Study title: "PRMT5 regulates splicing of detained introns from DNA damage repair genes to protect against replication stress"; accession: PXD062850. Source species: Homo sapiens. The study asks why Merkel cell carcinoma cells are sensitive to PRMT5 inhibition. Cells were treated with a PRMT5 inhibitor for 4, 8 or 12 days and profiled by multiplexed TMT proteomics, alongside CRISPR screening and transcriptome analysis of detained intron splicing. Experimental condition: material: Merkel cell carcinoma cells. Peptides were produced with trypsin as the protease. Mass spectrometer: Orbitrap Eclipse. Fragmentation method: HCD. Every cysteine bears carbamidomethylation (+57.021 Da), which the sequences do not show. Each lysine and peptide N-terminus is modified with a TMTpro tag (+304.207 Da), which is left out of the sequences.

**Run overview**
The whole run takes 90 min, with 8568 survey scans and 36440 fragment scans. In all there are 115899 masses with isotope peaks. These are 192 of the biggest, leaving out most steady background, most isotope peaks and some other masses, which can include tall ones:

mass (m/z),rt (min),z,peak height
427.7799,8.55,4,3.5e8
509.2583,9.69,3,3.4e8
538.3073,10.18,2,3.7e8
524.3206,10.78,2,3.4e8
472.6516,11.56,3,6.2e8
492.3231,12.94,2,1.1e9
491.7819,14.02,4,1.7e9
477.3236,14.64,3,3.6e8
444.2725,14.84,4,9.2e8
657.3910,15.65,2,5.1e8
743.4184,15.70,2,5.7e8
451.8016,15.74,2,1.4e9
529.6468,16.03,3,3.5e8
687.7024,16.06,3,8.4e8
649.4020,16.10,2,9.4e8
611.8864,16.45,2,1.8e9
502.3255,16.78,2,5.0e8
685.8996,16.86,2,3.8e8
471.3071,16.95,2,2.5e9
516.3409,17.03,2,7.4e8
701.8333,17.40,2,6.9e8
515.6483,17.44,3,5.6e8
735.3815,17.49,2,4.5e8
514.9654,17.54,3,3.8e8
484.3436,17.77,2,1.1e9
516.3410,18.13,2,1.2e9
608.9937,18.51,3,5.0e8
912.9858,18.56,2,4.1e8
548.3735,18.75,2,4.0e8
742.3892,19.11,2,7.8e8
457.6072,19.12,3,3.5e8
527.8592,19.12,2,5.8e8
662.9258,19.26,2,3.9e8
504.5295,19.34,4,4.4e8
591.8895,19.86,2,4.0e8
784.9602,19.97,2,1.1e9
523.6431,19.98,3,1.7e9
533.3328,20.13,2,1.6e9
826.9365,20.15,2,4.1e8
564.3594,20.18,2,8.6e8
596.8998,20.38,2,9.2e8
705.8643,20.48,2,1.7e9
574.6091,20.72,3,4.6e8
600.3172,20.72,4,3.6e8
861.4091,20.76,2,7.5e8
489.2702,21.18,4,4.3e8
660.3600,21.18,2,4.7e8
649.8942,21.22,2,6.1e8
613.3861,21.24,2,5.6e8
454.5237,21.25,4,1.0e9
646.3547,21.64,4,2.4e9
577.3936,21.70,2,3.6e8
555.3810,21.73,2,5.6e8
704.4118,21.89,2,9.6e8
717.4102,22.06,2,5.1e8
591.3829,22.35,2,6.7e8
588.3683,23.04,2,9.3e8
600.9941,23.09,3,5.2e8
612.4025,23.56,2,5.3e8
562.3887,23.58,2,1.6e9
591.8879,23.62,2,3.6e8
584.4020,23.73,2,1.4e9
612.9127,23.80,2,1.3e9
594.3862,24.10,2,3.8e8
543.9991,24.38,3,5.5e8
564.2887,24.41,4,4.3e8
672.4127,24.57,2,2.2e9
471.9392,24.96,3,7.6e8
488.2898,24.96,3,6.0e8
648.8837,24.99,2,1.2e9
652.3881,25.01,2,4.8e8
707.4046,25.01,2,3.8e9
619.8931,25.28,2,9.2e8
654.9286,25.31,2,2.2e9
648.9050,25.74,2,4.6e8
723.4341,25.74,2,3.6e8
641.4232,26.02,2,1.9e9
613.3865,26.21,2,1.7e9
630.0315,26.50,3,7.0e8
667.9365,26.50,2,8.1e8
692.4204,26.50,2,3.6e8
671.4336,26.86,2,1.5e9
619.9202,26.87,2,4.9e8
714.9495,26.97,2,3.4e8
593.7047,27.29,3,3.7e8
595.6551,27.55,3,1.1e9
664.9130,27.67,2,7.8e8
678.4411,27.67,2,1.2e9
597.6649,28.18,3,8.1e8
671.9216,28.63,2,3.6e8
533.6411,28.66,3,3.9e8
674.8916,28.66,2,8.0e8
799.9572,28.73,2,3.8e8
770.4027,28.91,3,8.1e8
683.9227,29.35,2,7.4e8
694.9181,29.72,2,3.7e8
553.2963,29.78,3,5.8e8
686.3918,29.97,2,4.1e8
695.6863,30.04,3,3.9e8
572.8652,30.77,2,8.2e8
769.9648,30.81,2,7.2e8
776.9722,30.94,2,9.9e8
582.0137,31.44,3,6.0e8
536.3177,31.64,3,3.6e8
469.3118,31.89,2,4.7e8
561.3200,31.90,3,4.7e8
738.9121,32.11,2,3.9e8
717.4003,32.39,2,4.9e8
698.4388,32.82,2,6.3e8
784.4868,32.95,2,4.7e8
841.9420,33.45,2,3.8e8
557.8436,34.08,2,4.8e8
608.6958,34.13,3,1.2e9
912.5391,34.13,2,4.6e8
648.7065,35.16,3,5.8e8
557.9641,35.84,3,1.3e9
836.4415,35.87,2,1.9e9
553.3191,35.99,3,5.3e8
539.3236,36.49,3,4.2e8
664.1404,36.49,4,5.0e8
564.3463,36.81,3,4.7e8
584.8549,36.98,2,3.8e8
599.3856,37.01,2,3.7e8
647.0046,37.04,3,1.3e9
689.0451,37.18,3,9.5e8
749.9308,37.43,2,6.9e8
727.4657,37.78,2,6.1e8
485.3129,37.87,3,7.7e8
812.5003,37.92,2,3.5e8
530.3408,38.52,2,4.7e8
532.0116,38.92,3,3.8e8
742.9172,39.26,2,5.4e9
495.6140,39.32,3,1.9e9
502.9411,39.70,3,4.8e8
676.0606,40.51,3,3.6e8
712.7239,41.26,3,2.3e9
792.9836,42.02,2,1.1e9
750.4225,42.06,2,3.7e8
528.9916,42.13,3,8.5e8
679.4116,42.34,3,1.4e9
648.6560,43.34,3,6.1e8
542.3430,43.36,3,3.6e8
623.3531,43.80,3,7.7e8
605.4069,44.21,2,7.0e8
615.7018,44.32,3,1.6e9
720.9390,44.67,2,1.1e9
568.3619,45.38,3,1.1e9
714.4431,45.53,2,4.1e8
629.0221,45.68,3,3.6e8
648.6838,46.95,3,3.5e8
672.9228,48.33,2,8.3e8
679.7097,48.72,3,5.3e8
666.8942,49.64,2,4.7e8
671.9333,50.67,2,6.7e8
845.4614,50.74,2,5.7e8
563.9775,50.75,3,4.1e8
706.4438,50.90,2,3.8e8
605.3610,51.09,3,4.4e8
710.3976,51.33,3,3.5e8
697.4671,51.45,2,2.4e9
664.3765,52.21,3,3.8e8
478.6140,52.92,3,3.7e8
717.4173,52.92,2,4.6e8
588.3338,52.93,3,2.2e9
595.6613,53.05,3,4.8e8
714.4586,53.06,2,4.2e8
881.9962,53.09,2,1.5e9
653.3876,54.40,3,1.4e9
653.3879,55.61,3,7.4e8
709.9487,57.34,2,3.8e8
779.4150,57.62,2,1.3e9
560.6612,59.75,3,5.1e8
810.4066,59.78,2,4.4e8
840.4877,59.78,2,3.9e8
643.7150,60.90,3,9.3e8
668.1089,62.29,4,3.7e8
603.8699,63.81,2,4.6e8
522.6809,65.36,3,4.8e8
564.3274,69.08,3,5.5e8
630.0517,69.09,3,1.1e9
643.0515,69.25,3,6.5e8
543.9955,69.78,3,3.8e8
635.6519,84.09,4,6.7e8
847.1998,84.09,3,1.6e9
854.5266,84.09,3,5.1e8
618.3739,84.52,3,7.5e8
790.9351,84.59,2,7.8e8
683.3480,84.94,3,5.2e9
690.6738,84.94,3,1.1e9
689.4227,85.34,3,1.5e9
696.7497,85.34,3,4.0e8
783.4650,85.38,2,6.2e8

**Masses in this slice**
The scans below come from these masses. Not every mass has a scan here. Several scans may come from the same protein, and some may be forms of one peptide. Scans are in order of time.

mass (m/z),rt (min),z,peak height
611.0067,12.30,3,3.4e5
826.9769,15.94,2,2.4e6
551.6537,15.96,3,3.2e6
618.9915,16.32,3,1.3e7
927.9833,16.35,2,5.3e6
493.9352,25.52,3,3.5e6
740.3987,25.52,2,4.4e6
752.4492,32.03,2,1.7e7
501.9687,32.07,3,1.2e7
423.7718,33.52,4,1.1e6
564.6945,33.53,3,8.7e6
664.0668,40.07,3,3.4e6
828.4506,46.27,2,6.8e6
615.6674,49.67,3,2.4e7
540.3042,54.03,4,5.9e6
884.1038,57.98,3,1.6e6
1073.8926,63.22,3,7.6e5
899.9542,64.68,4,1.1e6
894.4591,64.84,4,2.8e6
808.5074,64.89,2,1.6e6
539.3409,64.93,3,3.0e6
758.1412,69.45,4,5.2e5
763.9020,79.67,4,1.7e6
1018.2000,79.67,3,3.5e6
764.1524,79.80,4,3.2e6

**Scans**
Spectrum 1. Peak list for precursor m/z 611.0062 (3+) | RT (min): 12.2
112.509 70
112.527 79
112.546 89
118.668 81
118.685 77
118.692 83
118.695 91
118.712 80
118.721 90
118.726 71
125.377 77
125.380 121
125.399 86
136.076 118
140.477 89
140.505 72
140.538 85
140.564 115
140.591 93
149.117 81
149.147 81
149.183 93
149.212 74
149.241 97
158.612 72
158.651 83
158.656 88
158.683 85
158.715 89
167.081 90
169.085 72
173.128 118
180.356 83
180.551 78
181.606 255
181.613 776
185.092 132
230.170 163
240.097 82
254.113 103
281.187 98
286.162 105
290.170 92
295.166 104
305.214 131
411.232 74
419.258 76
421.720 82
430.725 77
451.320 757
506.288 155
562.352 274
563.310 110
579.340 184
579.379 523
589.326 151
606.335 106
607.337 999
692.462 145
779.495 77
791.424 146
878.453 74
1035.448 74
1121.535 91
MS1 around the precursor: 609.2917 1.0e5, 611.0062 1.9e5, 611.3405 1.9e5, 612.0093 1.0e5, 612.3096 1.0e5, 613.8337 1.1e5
Ranked matches:
1) NSTPSSSSSLQK | confident, 99%
Fragment assignments: 451.32 y1, 579.38 y2, 692.46 y3, 779.50 y4, 419.26 b1, 506.29 b2, 607.34 b3, 791.42 b5, 878.45 b6, 562.35 y2-NH3, 589.33 b3-H2O, 1121.54 b9-H2O, 579.34 a3, 305.21 cleaved tag

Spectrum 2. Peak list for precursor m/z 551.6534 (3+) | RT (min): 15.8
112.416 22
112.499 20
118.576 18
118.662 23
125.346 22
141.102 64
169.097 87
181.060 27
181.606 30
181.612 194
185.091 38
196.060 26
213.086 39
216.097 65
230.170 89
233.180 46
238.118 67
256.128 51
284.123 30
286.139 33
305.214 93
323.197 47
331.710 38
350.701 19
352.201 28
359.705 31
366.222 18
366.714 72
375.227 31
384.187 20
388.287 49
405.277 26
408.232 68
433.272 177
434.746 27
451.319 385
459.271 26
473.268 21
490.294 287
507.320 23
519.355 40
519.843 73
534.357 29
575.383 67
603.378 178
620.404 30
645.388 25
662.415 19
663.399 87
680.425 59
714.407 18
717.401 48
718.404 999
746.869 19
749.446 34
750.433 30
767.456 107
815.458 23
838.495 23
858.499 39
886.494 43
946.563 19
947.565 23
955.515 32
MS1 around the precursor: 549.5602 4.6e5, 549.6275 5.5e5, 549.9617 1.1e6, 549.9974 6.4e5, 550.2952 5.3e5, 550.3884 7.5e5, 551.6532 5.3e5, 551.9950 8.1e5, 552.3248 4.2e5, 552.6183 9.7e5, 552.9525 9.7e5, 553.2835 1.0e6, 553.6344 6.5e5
Ranked matches:
1) QGLDPASQTK | confident, 99%
Fragment assignments: 451.32 y1, 680.43 y3, 767.46 y4, 838.50 y5, 433.27 b1, 490.29 b2, 603.38 b3, 718.40 b4, 815.46 b5, 886.49 b6, 534.36 y2-H2O, 662.42 y3-H2O, 663.40 y3-NH3, 331.71 y3-H2O²⁺, 749.45 y4-H2O, 750.43 y4-NH3, 375.23 y4-H2O²⁺, 459.27 y6-H2O²⁺, 473.27 b2-NH3, 955.52 b7-H2O, 405.28 a1, 575.38 a3, 858.50 a6, 141.10 internal PA-CO, 169.10 internal PA, 185.09 internal DP-CO, 213.09 internal DP, 216.10 internal SQ, 238.12 internal PAS-H2O, 256.13 internal PAS, 284.12 internal DPA, 286.14 internal GLD, 384.19 internal PASQ, 305.21 cleaved tag

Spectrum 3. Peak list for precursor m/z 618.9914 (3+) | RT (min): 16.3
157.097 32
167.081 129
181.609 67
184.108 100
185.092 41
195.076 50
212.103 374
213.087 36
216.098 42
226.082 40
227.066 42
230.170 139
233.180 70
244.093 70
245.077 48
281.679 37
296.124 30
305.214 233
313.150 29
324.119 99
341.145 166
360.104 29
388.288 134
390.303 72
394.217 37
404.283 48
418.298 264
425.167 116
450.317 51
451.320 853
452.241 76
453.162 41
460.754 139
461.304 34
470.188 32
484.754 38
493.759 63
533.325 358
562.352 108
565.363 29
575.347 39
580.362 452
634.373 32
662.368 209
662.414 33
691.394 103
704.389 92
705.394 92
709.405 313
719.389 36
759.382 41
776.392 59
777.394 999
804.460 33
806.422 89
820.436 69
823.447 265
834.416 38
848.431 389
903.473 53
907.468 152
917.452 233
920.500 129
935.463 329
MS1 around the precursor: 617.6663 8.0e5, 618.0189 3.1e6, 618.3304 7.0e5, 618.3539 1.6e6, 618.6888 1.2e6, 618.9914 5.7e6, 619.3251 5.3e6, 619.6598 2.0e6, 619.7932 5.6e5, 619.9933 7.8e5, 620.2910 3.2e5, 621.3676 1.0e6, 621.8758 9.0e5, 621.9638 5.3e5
Ranked matches:
1) LDEDASPNEEK | confident, 99%
Fragment assignments: 451.32 y1, 580.36 y2, 709.41 y3, 823.45 y4, 920.50 y5, 460.75 y5²⁺, 418.30 b1, 533.33 b2, 662.37 b3, 777.39 b4, 848.43 b5, 935.46 b6, 562.35 y2-H2O, 281.68 y2-H2O²⁺, 691.39 y3-H2O, 806.42 y4-NH3, 903.47 y5-NH3, 452.24 y5-NH3²⁺, 759.38 b4-H2O, 917.45 b6-H2O, 390.30 a1, 634.37 a3, 820.44 a5, 907.47 a6, 157.10 internal SP-CO, 167.08 internal SP-H2O, 184.11 internal PN-CO, 185.09 internal SP, 212.10 internal PN, 216.10 internal NE-CO, 226.08 internal NE-H2O, 227.07 internal DE-H2O, 244.09 internal NE, 245.08 internal DE, 341.15 internal PNE, 360.10 internal DED, 470.19 internal PNEE, 305.21 cleaved tag

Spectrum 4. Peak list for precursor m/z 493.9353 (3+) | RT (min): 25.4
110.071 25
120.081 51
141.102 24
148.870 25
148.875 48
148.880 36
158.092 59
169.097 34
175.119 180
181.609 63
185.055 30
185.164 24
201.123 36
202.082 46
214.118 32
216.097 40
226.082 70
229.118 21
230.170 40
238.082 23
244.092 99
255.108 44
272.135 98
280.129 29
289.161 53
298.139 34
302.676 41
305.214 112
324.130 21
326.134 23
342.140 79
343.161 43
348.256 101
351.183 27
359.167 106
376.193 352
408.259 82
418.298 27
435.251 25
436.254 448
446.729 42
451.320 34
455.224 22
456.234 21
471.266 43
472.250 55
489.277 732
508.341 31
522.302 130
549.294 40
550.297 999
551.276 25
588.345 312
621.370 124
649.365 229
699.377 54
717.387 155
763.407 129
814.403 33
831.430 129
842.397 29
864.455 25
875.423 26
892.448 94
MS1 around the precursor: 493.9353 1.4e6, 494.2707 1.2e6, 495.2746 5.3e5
Ranked matches:
1) MNVNEVISNR | confident, 99%
Fragment assignments: 175.12 y1, 289.16 y2, 376.19 y3, 489.28 y4, 588.35 y5, 717.39 y6, 831.43 y7, 436.25 b1, 550.30 b2, 649.37 b3, 763.41 b4, 892.45 b5, 158.09 y1-NH3, 272.14 y2-NH3, 359.17 y3-NH3, 471.27 y4-H2O, 472.25 y4-NH3, 699.38 y6-H2O, 814.40 y7-NH3, 875.42 b5-NH3, 408.26 a1, 522.30 a2, 621.37 a3, 864.46 a5, 201.12 internal IS, 202.08 internal SN, 214.12 internal NV, 216.10 internal NE-CO, 226.08 internal NE-H2O, 229.12 internal EV, 244.09 internal NE, 343.16 internal VNE, 305.21 cleaved tag

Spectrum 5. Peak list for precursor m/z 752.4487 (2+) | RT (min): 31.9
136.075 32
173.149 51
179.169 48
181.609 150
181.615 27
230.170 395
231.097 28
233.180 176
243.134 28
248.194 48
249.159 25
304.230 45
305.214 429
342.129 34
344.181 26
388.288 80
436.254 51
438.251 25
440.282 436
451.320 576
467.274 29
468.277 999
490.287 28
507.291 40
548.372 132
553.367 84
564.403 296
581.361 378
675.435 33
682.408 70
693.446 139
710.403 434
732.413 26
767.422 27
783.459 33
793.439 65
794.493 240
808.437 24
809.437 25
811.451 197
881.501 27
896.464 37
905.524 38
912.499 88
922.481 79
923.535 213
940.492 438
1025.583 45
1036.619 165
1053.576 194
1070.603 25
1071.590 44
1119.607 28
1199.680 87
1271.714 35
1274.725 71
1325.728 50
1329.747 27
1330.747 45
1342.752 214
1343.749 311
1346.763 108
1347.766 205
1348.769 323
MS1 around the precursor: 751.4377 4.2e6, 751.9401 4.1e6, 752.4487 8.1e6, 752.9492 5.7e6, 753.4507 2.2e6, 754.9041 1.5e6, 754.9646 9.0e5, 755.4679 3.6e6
Ranked matches:
1) YIETELK | confident, 99%
Fragment assignments: 451.32 y1, 564.40 y2, 693.45 y3, 794.49 y4, 923.54 y5, 1036.62 y6, 468.28 b1, 581.36 b2, 710.40 b3, 811.45 b4, 940.49 b5, 1053.58 b6, 675.44 y3-H2O, 905.52 y5-H2O, 793.44 b4-H2O, 922.48 b5-H2O, 440.28 a1, 553.37 a2, 682.41 a3, 783.46 a4, 912.50 a5, 1025.58 a6, 231.10 internal ET, 243.13 internal IE, 344.18 internal IET, 136.08 Imm-Y, 305.21 cleaved tag

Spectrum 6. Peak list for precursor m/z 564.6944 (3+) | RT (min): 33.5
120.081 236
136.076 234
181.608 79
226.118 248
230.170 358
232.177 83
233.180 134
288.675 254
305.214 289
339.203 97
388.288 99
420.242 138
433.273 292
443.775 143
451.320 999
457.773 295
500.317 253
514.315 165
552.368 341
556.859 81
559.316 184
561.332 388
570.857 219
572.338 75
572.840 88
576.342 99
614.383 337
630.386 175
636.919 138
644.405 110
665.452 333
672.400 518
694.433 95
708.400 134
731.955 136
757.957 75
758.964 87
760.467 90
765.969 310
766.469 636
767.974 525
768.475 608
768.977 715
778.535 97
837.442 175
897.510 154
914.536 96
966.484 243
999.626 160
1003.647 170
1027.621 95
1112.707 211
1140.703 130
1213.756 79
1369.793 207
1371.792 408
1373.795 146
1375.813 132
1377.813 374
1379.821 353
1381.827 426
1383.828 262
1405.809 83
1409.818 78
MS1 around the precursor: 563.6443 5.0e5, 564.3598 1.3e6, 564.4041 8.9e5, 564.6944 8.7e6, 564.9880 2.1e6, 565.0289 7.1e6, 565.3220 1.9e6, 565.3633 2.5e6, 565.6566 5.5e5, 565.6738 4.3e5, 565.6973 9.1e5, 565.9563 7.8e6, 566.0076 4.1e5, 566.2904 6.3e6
Ranked matches:
1) DRIPQILTK | confident, 99%
Fragment assignments: 451.32 y1, 552.37 y2, 665.45 y3, 778.54 y4, 1003.65 y6, 636.92 y8²⁺, 420.24 b1, 576.34 b2, 288.68 b2²⁺, 914.54 b5, 457.77 b5²⁺, 1027.62 b6, 514.32 b6²⁺, 1140.70 b7, 570.86 b7²⁺, 559.32 b2-NH3, 672.40 b3-NH3, 768.48 b4-H2O, 897.51 b5-NH3, 999.63 a6, 1112.71 a7, 339.20 internal IPQ, 305.21 cleaved tag

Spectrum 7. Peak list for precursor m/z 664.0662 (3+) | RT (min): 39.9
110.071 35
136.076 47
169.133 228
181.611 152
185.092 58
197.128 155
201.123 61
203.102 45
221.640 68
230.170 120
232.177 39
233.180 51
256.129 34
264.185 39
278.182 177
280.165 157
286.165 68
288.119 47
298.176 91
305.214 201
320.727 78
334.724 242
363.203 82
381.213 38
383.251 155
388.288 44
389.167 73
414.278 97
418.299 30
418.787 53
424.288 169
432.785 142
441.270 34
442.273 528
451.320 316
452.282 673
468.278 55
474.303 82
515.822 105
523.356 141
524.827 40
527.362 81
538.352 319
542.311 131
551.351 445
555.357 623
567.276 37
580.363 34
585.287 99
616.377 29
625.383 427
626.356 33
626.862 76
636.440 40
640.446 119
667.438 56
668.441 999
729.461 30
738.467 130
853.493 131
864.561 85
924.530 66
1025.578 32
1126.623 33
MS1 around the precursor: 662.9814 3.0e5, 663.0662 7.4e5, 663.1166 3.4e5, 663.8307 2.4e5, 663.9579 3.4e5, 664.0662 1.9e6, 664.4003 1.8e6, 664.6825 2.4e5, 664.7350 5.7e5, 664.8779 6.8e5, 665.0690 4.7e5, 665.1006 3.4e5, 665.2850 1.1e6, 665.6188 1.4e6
Ranked matches:
1) HLLPVTTADLSSK | confident, 99%
Fragment assignments: 451.32 y1, 538.35 y2, 625.38 y3, 738.47 y4, 853.49 y5, 924.53 y6, 1025.58 y7, 1126.62 y8, 442.27 b1, 221.64 b1²⁺, 555.36 b2, 278.18 b2²⁺, 668.44 b3, 334.72 b3²⁺, 383.25 b4²⁺, 864.56 b5, 432.79 b5²⁺, 626.86 b9²⁺, 474.30 b6-H2O²⁺, 524.83 b7-H2O²⁺, 414.28 a1, 527.36 a2, 640.45 a3, 169.13 internal PV-CO, 185.09 internal TT-H2O, 197.13 internal PV, 201.12 internal VT, 203.10 internal TT, 280.17 internal PVT-H2O, 288.12 internal TAD, 298.18 internal PVT, 389.17 internal TTAD, 585.29 internal PVTTAD, 110.07 Imm-H, 305.21 cleaved tag

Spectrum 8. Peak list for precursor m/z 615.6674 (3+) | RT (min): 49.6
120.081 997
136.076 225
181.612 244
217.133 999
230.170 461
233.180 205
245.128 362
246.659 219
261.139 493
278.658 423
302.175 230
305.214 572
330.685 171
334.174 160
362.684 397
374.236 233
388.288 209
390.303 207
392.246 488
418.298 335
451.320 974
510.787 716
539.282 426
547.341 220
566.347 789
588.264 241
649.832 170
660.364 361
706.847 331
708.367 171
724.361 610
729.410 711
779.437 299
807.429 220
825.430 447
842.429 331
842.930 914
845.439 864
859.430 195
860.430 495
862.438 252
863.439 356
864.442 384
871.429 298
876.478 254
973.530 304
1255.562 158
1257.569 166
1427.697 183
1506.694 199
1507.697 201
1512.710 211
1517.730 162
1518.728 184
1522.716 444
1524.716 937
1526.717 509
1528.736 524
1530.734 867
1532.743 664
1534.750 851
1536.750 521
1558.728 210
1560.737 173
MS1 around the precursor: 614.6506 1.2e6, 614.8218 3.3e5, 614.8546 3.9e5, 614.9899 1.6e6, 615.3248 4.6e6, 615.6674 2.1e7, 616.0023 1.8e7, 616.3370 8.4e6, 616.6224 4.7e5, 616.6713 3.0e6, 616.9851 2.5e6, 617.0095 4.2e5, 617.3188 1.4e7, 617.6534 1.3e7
Ranked matches: no peptide assigned

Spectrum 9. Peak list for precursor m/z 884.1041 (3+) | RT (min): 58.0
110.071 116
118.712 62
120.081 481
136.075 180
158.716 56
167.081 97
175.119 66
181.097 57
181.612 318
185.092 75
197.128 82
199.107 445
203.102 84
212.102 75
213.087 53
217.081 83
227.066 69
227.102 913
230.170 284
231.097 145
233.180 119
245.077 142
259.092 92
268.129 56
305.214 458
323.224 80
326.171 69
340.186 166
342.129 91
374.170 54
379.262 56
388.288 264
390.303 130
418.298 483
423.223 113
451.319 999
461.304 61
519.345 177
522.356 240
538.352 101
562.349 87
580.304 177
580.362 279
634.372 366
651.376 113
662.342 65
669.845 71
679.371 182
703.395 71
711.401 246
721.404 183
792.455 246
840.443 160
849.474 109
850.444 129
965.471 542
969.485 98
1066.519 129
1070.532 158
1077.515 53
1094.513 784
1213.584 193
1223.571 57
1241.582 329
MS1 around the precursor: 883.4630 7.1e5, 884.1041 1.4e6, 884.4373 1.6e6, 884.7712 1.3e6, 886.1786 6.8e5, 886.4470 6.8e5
Ranked matches:
1) LTDSEDEFPEITEEMEK | confident, 99%
Fragment assignments: 451.32 y1, 580.36 y2, 711.40 y3, 840.44 y4, 969.49 y5, 1070.53 y6, 418.30 b1, 519.35 b2, 634.37 b3, 721.40 b4, 850.44 b5, 965.47 b6, 1094.51 b7, 1241.58 b8, 562.35 y2-H2O, 703.40 b4-H2O, 1223.57 b8-H2O, 390.30 a1, 1066.52 a7, 1213.58 a8, 199.11 internal PE-CO, 203.10 internal TE-CO, 213.09 internal TE-H2O, 217.08 internal TD, 227.07 internal ED-H2O, 227.10 internal PE, 231.10 internal TE, 245.08 internal ED, 259.09 internal EE, 340.19 internal PEI, 374.17 internal EFP, 120.08 Imm-F, 305.21 cleaved tag

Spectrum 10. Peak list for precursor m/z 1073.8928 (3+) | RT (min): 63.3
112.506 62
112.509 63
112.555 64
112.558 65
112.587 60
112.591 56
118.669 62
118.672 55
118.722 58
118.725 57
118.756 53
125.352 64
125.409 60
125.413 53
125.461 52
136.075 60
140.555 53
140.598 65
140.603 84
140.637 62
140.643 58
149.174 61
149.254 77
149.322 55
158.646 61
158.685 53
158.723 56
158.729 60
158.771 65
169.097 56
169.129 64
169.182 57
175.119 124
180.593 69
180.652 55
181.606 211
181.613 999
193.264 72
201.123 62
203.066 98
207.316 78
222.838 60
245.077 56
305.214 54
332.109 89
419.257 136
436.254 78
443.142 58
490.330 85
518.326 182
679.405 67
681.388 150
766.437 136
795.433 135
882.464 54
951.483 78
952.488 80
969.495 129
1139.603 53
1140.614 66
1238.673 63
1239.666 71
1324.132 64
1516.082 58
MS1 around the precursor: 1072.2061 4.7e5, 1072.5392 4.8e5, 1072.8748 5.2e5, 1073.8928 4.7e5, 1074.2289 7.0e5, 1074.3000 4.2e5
Ranked matches:
1) NVYNSSIGVQSDEIDLSDVLSGNGK at M+1 | fairly confident, 85%
2) something else | doubtful, 15%
Fragment assignments: 679.41 y4, 766.44 y5, 419.26 b1, 518.33 b2, 681.39 b3, 795.43 b4, 882.46 b5, 969.50 b6, 1139.60 b8, 1238.67 b9, 951.48 b6-H2O, 490.33 a2, 332.11 internal SDE, 136.08 Imm-Y, 305.21 cleaved tag, 952.49 b6-H2O 13C, 1140.61 b8 13C, 1239.67 b9 13C

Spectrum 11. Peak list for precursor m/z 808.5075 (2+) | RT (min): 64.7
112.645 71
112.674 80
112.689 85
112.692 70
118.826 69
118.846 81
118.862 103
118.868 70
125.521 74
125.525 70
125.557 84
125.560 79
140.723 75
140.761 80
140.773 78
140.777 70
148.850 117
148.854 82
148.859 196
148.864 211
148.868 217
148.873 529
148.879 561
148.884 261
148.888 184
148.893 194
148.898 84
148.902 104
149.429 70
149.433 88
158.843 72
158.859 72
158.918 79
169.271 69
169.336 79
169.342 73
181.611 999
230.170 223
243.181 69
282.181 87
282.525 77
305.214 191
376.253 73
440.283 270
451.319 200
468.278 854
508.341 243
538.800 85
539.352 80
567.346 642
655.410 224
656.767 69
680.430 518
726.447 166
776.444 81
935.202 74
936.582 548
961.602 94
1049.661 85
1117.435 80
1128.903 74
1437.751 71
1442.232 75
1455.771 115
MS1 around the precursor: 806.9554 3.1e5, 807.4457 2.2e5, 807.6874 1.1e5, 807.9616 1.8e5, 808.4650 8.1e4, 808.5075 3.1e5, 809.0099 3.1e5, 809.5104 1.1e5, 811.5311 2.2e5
Ranked matches:
1) YVLPLAFGK | confident, 99%
Fragment assignments: 451.32 y1, 508.34 y2, 655.41 y3, 726.45 y4, 936.58 y6, 1049.66 y7, 468.28 b1, 567.35 b2, 680.43 b3, 961.60 b6, 440.28 a1, 539.35 a2, 282.18 internal PLA, 305.21 cleaved tag

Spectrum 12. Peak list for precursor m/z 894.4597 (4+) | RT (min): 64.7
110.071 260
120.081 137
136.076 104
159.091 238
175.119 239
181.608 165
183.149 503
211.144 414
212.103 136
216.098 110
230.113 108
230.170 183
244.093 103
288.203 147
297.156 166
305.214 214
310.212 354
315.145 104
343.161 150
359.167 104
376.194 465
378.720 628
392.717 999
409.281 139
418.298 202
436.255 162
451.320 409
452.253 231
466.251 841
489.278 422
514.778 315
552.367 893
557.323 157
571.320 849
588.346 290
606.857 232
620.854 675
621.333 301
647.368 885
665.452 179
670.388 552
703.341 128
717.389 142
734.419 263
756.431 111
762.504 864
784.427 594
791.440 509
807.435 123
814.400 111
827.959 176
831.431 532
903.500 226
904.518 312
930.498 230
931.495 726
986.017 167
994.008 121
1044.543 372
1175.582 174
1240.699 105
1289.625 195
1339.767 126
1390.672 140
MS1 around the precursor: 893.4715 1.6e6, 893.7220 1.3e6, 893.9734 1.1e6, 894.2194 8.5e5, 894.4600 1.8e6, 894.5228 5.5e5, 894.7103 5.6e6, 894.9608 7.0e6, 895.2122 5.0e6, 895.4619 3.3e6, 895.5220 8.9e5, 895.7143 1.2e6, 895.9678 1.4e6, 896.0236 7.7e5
Relative to scan 4, this peptide measures about 2095.03 Da heavier. Recurring here: scan 4's y1, y3, y4, y5, y6 and y7.
Ranked matches:
1) LNDHFPLVVWQTGSGTQTNMNVNEVISNR | confident, 99%
Fragment assignments: 175.12 y1, 376.19 y3, 489.28 y4, 588.35 y5, 717.39 y6, 831.43 y7, 930.50 y8, 1044.54 y9, 1175.58 y10, 1289.63 y11, 1390.67 y12, 418.30 b1, 647.37 b3, 784.43 b4, 392.72 b4²⁺, 931.50 b5, 466.25 b5²⁺, 514.78 b6²⁺, 571.32 b7²⁺, 1240.70 b8, 620.85 b8²⁺, 1339.77 b9, 670.39 b9²⁺, 359.17 y3-NH3, 814.40 y7-NH3, 756.43 a4, 903.50 a5, 183.15 internal PL-CO, 211.14 internal PL, 212.10 internal QT-H2O, 216.10 internal TN, 230.11 internal QT, 244.09 internal NE, 310.21 internal PLV, 315.15 internal WQ, 343.16 internal VNE, 409.28 internal PLVV, 110.07 Imm-H, 120.08 Imm-F, 159.09 Imm-W, 305.21 cleaved tag

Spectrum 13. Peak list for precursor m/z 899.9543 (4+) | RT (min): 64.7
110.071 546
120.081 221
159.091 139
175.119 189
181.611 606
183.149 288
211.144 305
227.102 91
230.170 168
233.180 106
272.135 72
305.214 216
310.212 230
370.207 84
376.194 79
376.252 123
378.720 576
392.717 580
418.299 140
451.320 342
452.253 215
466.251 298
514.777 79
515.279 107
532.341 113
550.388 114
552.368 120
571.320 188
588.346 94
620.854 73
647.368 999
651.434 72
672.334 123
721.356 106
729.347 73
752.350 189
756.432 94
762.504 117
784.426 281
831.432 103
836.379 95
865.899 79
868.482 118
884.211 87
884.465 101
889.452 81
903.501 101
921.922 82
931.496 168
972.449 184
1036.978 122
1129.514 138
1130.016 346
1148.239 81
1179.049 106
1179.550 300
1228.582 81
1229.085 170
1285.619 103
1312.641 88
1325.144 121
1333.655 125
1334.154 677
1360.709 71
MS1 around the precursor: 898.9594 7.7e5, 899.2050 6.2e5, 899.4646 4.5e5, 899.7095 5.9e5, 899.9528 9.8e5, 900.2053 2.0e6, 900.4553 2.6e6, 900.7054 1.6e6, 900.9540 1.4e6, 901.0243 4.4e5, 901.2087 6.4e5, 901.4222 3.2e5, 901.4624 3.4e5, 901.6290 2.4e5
Ranked matches: not identified

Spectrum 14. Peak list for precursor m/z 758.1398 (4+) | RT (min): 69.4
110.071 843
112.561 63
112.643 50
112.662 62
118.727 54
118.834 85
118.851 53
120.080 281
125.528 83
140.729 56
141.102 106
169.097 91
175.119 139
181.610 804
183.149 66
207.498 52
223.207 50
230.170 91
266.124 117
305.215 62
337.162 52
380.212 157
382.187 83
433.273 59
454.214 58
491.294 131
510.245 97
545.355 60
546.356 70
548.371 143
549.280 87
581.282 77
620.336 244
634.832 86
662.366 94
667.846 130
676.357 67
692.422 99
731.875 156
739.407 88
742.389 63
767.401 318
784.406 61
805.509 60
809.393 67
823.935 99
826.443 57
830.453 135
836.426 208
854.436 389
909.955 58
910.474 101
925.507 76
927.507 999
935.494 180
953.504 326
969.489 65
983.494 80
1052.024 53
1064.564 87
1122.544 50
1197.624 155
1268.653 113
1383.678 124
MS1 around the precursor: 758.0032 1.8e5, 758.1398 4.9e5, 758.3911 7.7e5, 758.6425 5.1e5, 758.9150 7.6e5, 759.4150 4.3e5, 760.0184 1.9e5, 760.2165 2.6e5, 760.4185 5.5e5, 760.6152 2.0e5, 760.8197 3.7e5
Ranked matches:
1) WEFSVPFHQALN[+0.9840]GFHPAPLCTIR | confident, 99%
Fragment assignments: 175.12 y1, 549.28 y4, 662.37 y5, 380.21 y6²⁺, 830.45 y7, 927.51 y8, 1064.56 y9, 1268.65 y11, 634.83 y11²⁺, 1383.68 y12, 784.41 y14²⁺, 491.29 b1, 620.34 b2, 767.40 b3, 854.44 b4, 953.50 b5, 1197.62 b7, 667.85 b8²⁺, 731.88 b9²⁺, 823.94 b11²⁺, 909.96 b13²⁺, 983.49 b14²⁺, 1052.02 b15²⁺, 742.39 y6-NH3, 910.47 y8-NH3, 836.43 b4-H2O, 935.49 b5-H2O, 739.41 a3, 826.44 a4, 925.51 a5, 141.10 internal PA-CO, 169.10 internal PA, 266.12 internal HQ, 337.16 internal HQA, 382.19 internal PFH, 510.25 internal PFHQ, 581.28 internal PFHQA, 110.07 Imm-H, 120.08 Imm-F, 305.22 cleaved tag

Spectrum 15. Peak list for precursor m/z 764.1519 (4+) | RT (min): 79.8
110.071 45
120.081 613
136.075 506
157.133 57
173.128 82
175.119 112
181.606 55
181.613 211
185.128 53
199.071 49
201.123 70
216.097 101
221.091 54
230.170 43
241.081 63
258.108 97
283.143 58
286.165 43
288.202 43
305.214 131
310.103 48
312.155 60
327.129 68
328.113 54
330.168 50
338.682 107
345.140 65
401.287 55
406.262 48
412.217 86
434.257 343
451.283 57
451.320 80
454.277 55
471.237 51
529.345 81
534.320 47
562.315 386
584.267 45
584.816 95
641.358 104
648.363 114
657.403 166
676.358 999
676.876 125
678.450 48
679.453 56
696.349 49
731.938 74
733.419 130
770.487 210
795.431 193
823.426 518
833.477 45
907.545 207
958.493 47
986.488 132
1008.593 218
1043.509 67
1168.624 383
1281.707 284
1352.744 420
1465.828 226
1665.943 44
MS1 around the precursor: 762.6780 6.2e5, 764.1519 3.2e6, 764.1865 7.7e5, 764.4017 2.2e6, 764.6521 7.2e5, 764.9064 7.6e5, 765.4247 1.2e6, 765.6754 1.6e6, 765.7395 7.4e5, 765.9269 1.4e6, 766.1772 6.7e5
Ranked matches:
1) EQNFYGSQESIIALCTHLQQLIR at M+1 | confident, 98%
Fragment assignments: 175.12 y1, 288.20 y2, 401.29 y3, 529.35 y4, 657.40 y5, 770.49 y6, 907.55 y7, 454.28 y7²⁺, 1008.59 y8, 1168.62 y9, 584.82 y9²⁺, 1281.71 y10, 641.36 y10²⁺, 1352.74 y11, 676.88 y11²⁺, 1465.83 y12, 733.42 y12²⁺, 1665.94 y14, 833.48 y14²⁺, 434.26 b1, 562.32 b2, 676.36 b3, 823.43 b4, 986.49 b5, 1043.51 b6, 406.26 a1, 534.32 a2, 648.36 a3, 795.43 a4, 958.49 a5, 157.13 internal IA-CO, 173.13 internal SI-CO, 185.13 internal IA, 201.12 internal SI, 216.10 internal SQ, 221.09 internal YG, 258.11 internal QE, 312.16 internal ESI-H2O, 327.13 internal SQE-H2O, 330.17 internal ESI, 345.14 internal SQE, 110.07 Imm-H, 120.08 Imm-F, 136.08 Imm-Y, 305.21 cleaved tag

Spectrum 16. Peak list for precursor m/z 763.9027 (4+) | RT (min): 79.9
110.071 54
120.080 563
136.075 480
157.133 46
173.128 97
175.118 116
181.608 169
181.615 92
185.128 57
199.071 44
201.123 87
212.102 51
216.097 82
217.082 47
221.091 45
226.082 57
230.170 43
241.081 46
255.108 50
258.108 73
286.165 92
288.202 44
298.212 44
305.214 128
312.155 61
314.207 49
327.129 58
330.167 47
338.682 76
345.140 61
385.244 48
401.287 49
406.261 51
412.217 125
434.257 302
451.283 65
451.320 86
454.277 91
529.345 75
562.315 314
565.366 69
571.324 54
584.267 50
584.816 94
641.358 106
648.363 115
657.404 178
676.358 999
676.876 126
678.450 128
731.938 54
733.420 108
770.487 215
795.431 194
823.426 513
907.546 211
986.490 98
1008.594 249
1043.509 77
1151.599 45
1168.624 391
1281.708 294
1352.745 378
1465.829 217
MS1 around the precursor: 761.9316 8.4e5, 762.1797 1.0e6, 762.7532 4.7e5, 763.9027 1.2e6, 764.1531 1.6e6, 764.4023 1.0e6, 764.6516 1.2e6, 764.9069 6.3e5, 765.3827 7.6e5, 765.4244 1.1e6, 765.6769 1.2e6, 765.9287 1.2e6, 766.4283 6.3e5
Ranked matches:
1) EQNFYGSQESIIALCTHLQQLIR | confident, 99%
Fragment assignments: 175.12 y1, 288.20 y2, 401.29 y3, 529.35 y4, 657.40 y5, 770.49 y6, 907.55 y7, 454.28 y7²⁺, 1008.59 y8, 1168.62 y9, 584.82 y9²⁺, 1281.71 y10, 641.36 y10²⁺, 1352.75 y11, 676.88 y11²⁺, 1465.83 y12, 733.42 y12²⁺, 434.26 b1, 562.32 b2, 676.36 b3, 823.43 b4, 986.49 b5, 1043.51 b6, 1151.60 y9-NH3, 406.26 a1, 648.36 a3, 795.43 a4, 157.13 internal IA-CO, 173.13 internal SI-CO, 185.13 internal IA, 199.07 internal ES-H2O, 201.12 internal SI, 216.10 internal SQ, 217.08 internal ES, 221.09 internal YG, 258.11 internal QE, 298.21 internal IIA, 312.16 internal ESI-H2O, 314.21 internal SII, 327.13 internal SQE-H2O, 330.17 internal ESI, 345.14 internal SQE, 385.24 internal SIIA, 110.07 Imm-H, 120.08 Imm-F, 136.08 Imm-Y, 305.21 cleaved tag

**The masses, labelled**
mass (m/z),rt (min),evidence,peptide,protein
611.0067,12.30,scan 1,NSTPSSSSSLQK,SENP1
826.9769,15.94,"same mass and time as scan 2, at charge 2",QGLDPASQTK,KLC2
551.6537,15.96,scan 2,QGLDPASQTK,KLC2
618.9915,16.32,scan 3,LDEDASPNEEK,KLC2
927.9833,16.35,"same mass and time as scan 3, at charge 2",LDEDASPNEEK,KLC2
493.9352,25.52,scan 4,MNVNEVISNR,FH
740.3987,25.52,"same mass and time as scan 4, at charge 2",MNVNEVISNR,FH
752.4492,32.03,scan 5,YIETELK,C9orf78
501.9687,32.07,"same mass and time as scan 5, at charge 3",YIETELK,C9orf78
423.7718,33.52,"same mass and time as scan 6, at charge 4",DRIPQILTK,ARMT1
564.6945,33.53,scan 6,DRIPQILTK,ARMT1
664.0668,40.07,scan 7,HLLPVTTADLSSK,SLC35E1
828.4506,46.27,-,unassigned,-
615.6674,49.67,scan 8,unassigned,-
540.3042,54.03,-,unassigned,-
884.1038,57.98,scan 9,LTDSEDEFPEITEEMEK,SENP1
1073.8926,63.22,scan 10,NVYNSSIGVQSDEIDLSDVLSGNGK at M+1,BIRC6
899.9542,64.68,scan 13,unassigned,-
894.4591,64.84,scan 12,LNDHFPLVVWQTGSGTQTNMNVNEVISNR,FH
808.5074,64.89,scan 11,YVLPLAFGK,SLC35E1
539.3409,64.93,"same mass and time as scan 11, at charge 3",YVLPLAFGK,SLC35E1
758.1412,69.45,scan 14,WEFSVPFHQALN[+0.9840]GFHPAPLCTIR,ARMT1
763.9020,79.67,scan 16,EQNFYGSQESIIALCTHLQQLIR,ARMT1
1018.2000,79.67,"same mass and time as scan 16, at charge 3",EQNFYGSQESIIALCTHLQQLIR,ARMT1
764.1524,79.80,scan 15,EQNFYGSQESIIALCTHLQQLIR at M+1,ARMT1

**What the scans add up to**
- Scans 1 and 9: 2 peptides of Sentrin-specific protease 1 (SENP1, Q9P0U3). These scans cover residues 100-111 and 413-429 of its 644 residues.
- Scans 2 and 3: 2 peptides of Kinesin light chain 2 (KLC2, Q9H0B6). These scans cover residues 146-156 and 481-490 of its 622 residues.
- Scans 4 and 12: 2 peptides of Fumarate hydratase, mitochondrial (FH, P07954). These scans cover residues 132-160 of its 510 residues.
- Scans 6, 14, 15 and 16: 3 peptides of Damage-control phosphatase ARMT1 (ARMT1, Q9H993). These scans cover residues 23-31, 145-167 and 379-401 of its 441 residues.
- Scans 7 and 11: 2 peptides of Solute carrier family 35 member E1 (SLC35E1, Q96K37). These scans cover residues 111-119 and 346-358 of its 410 residues.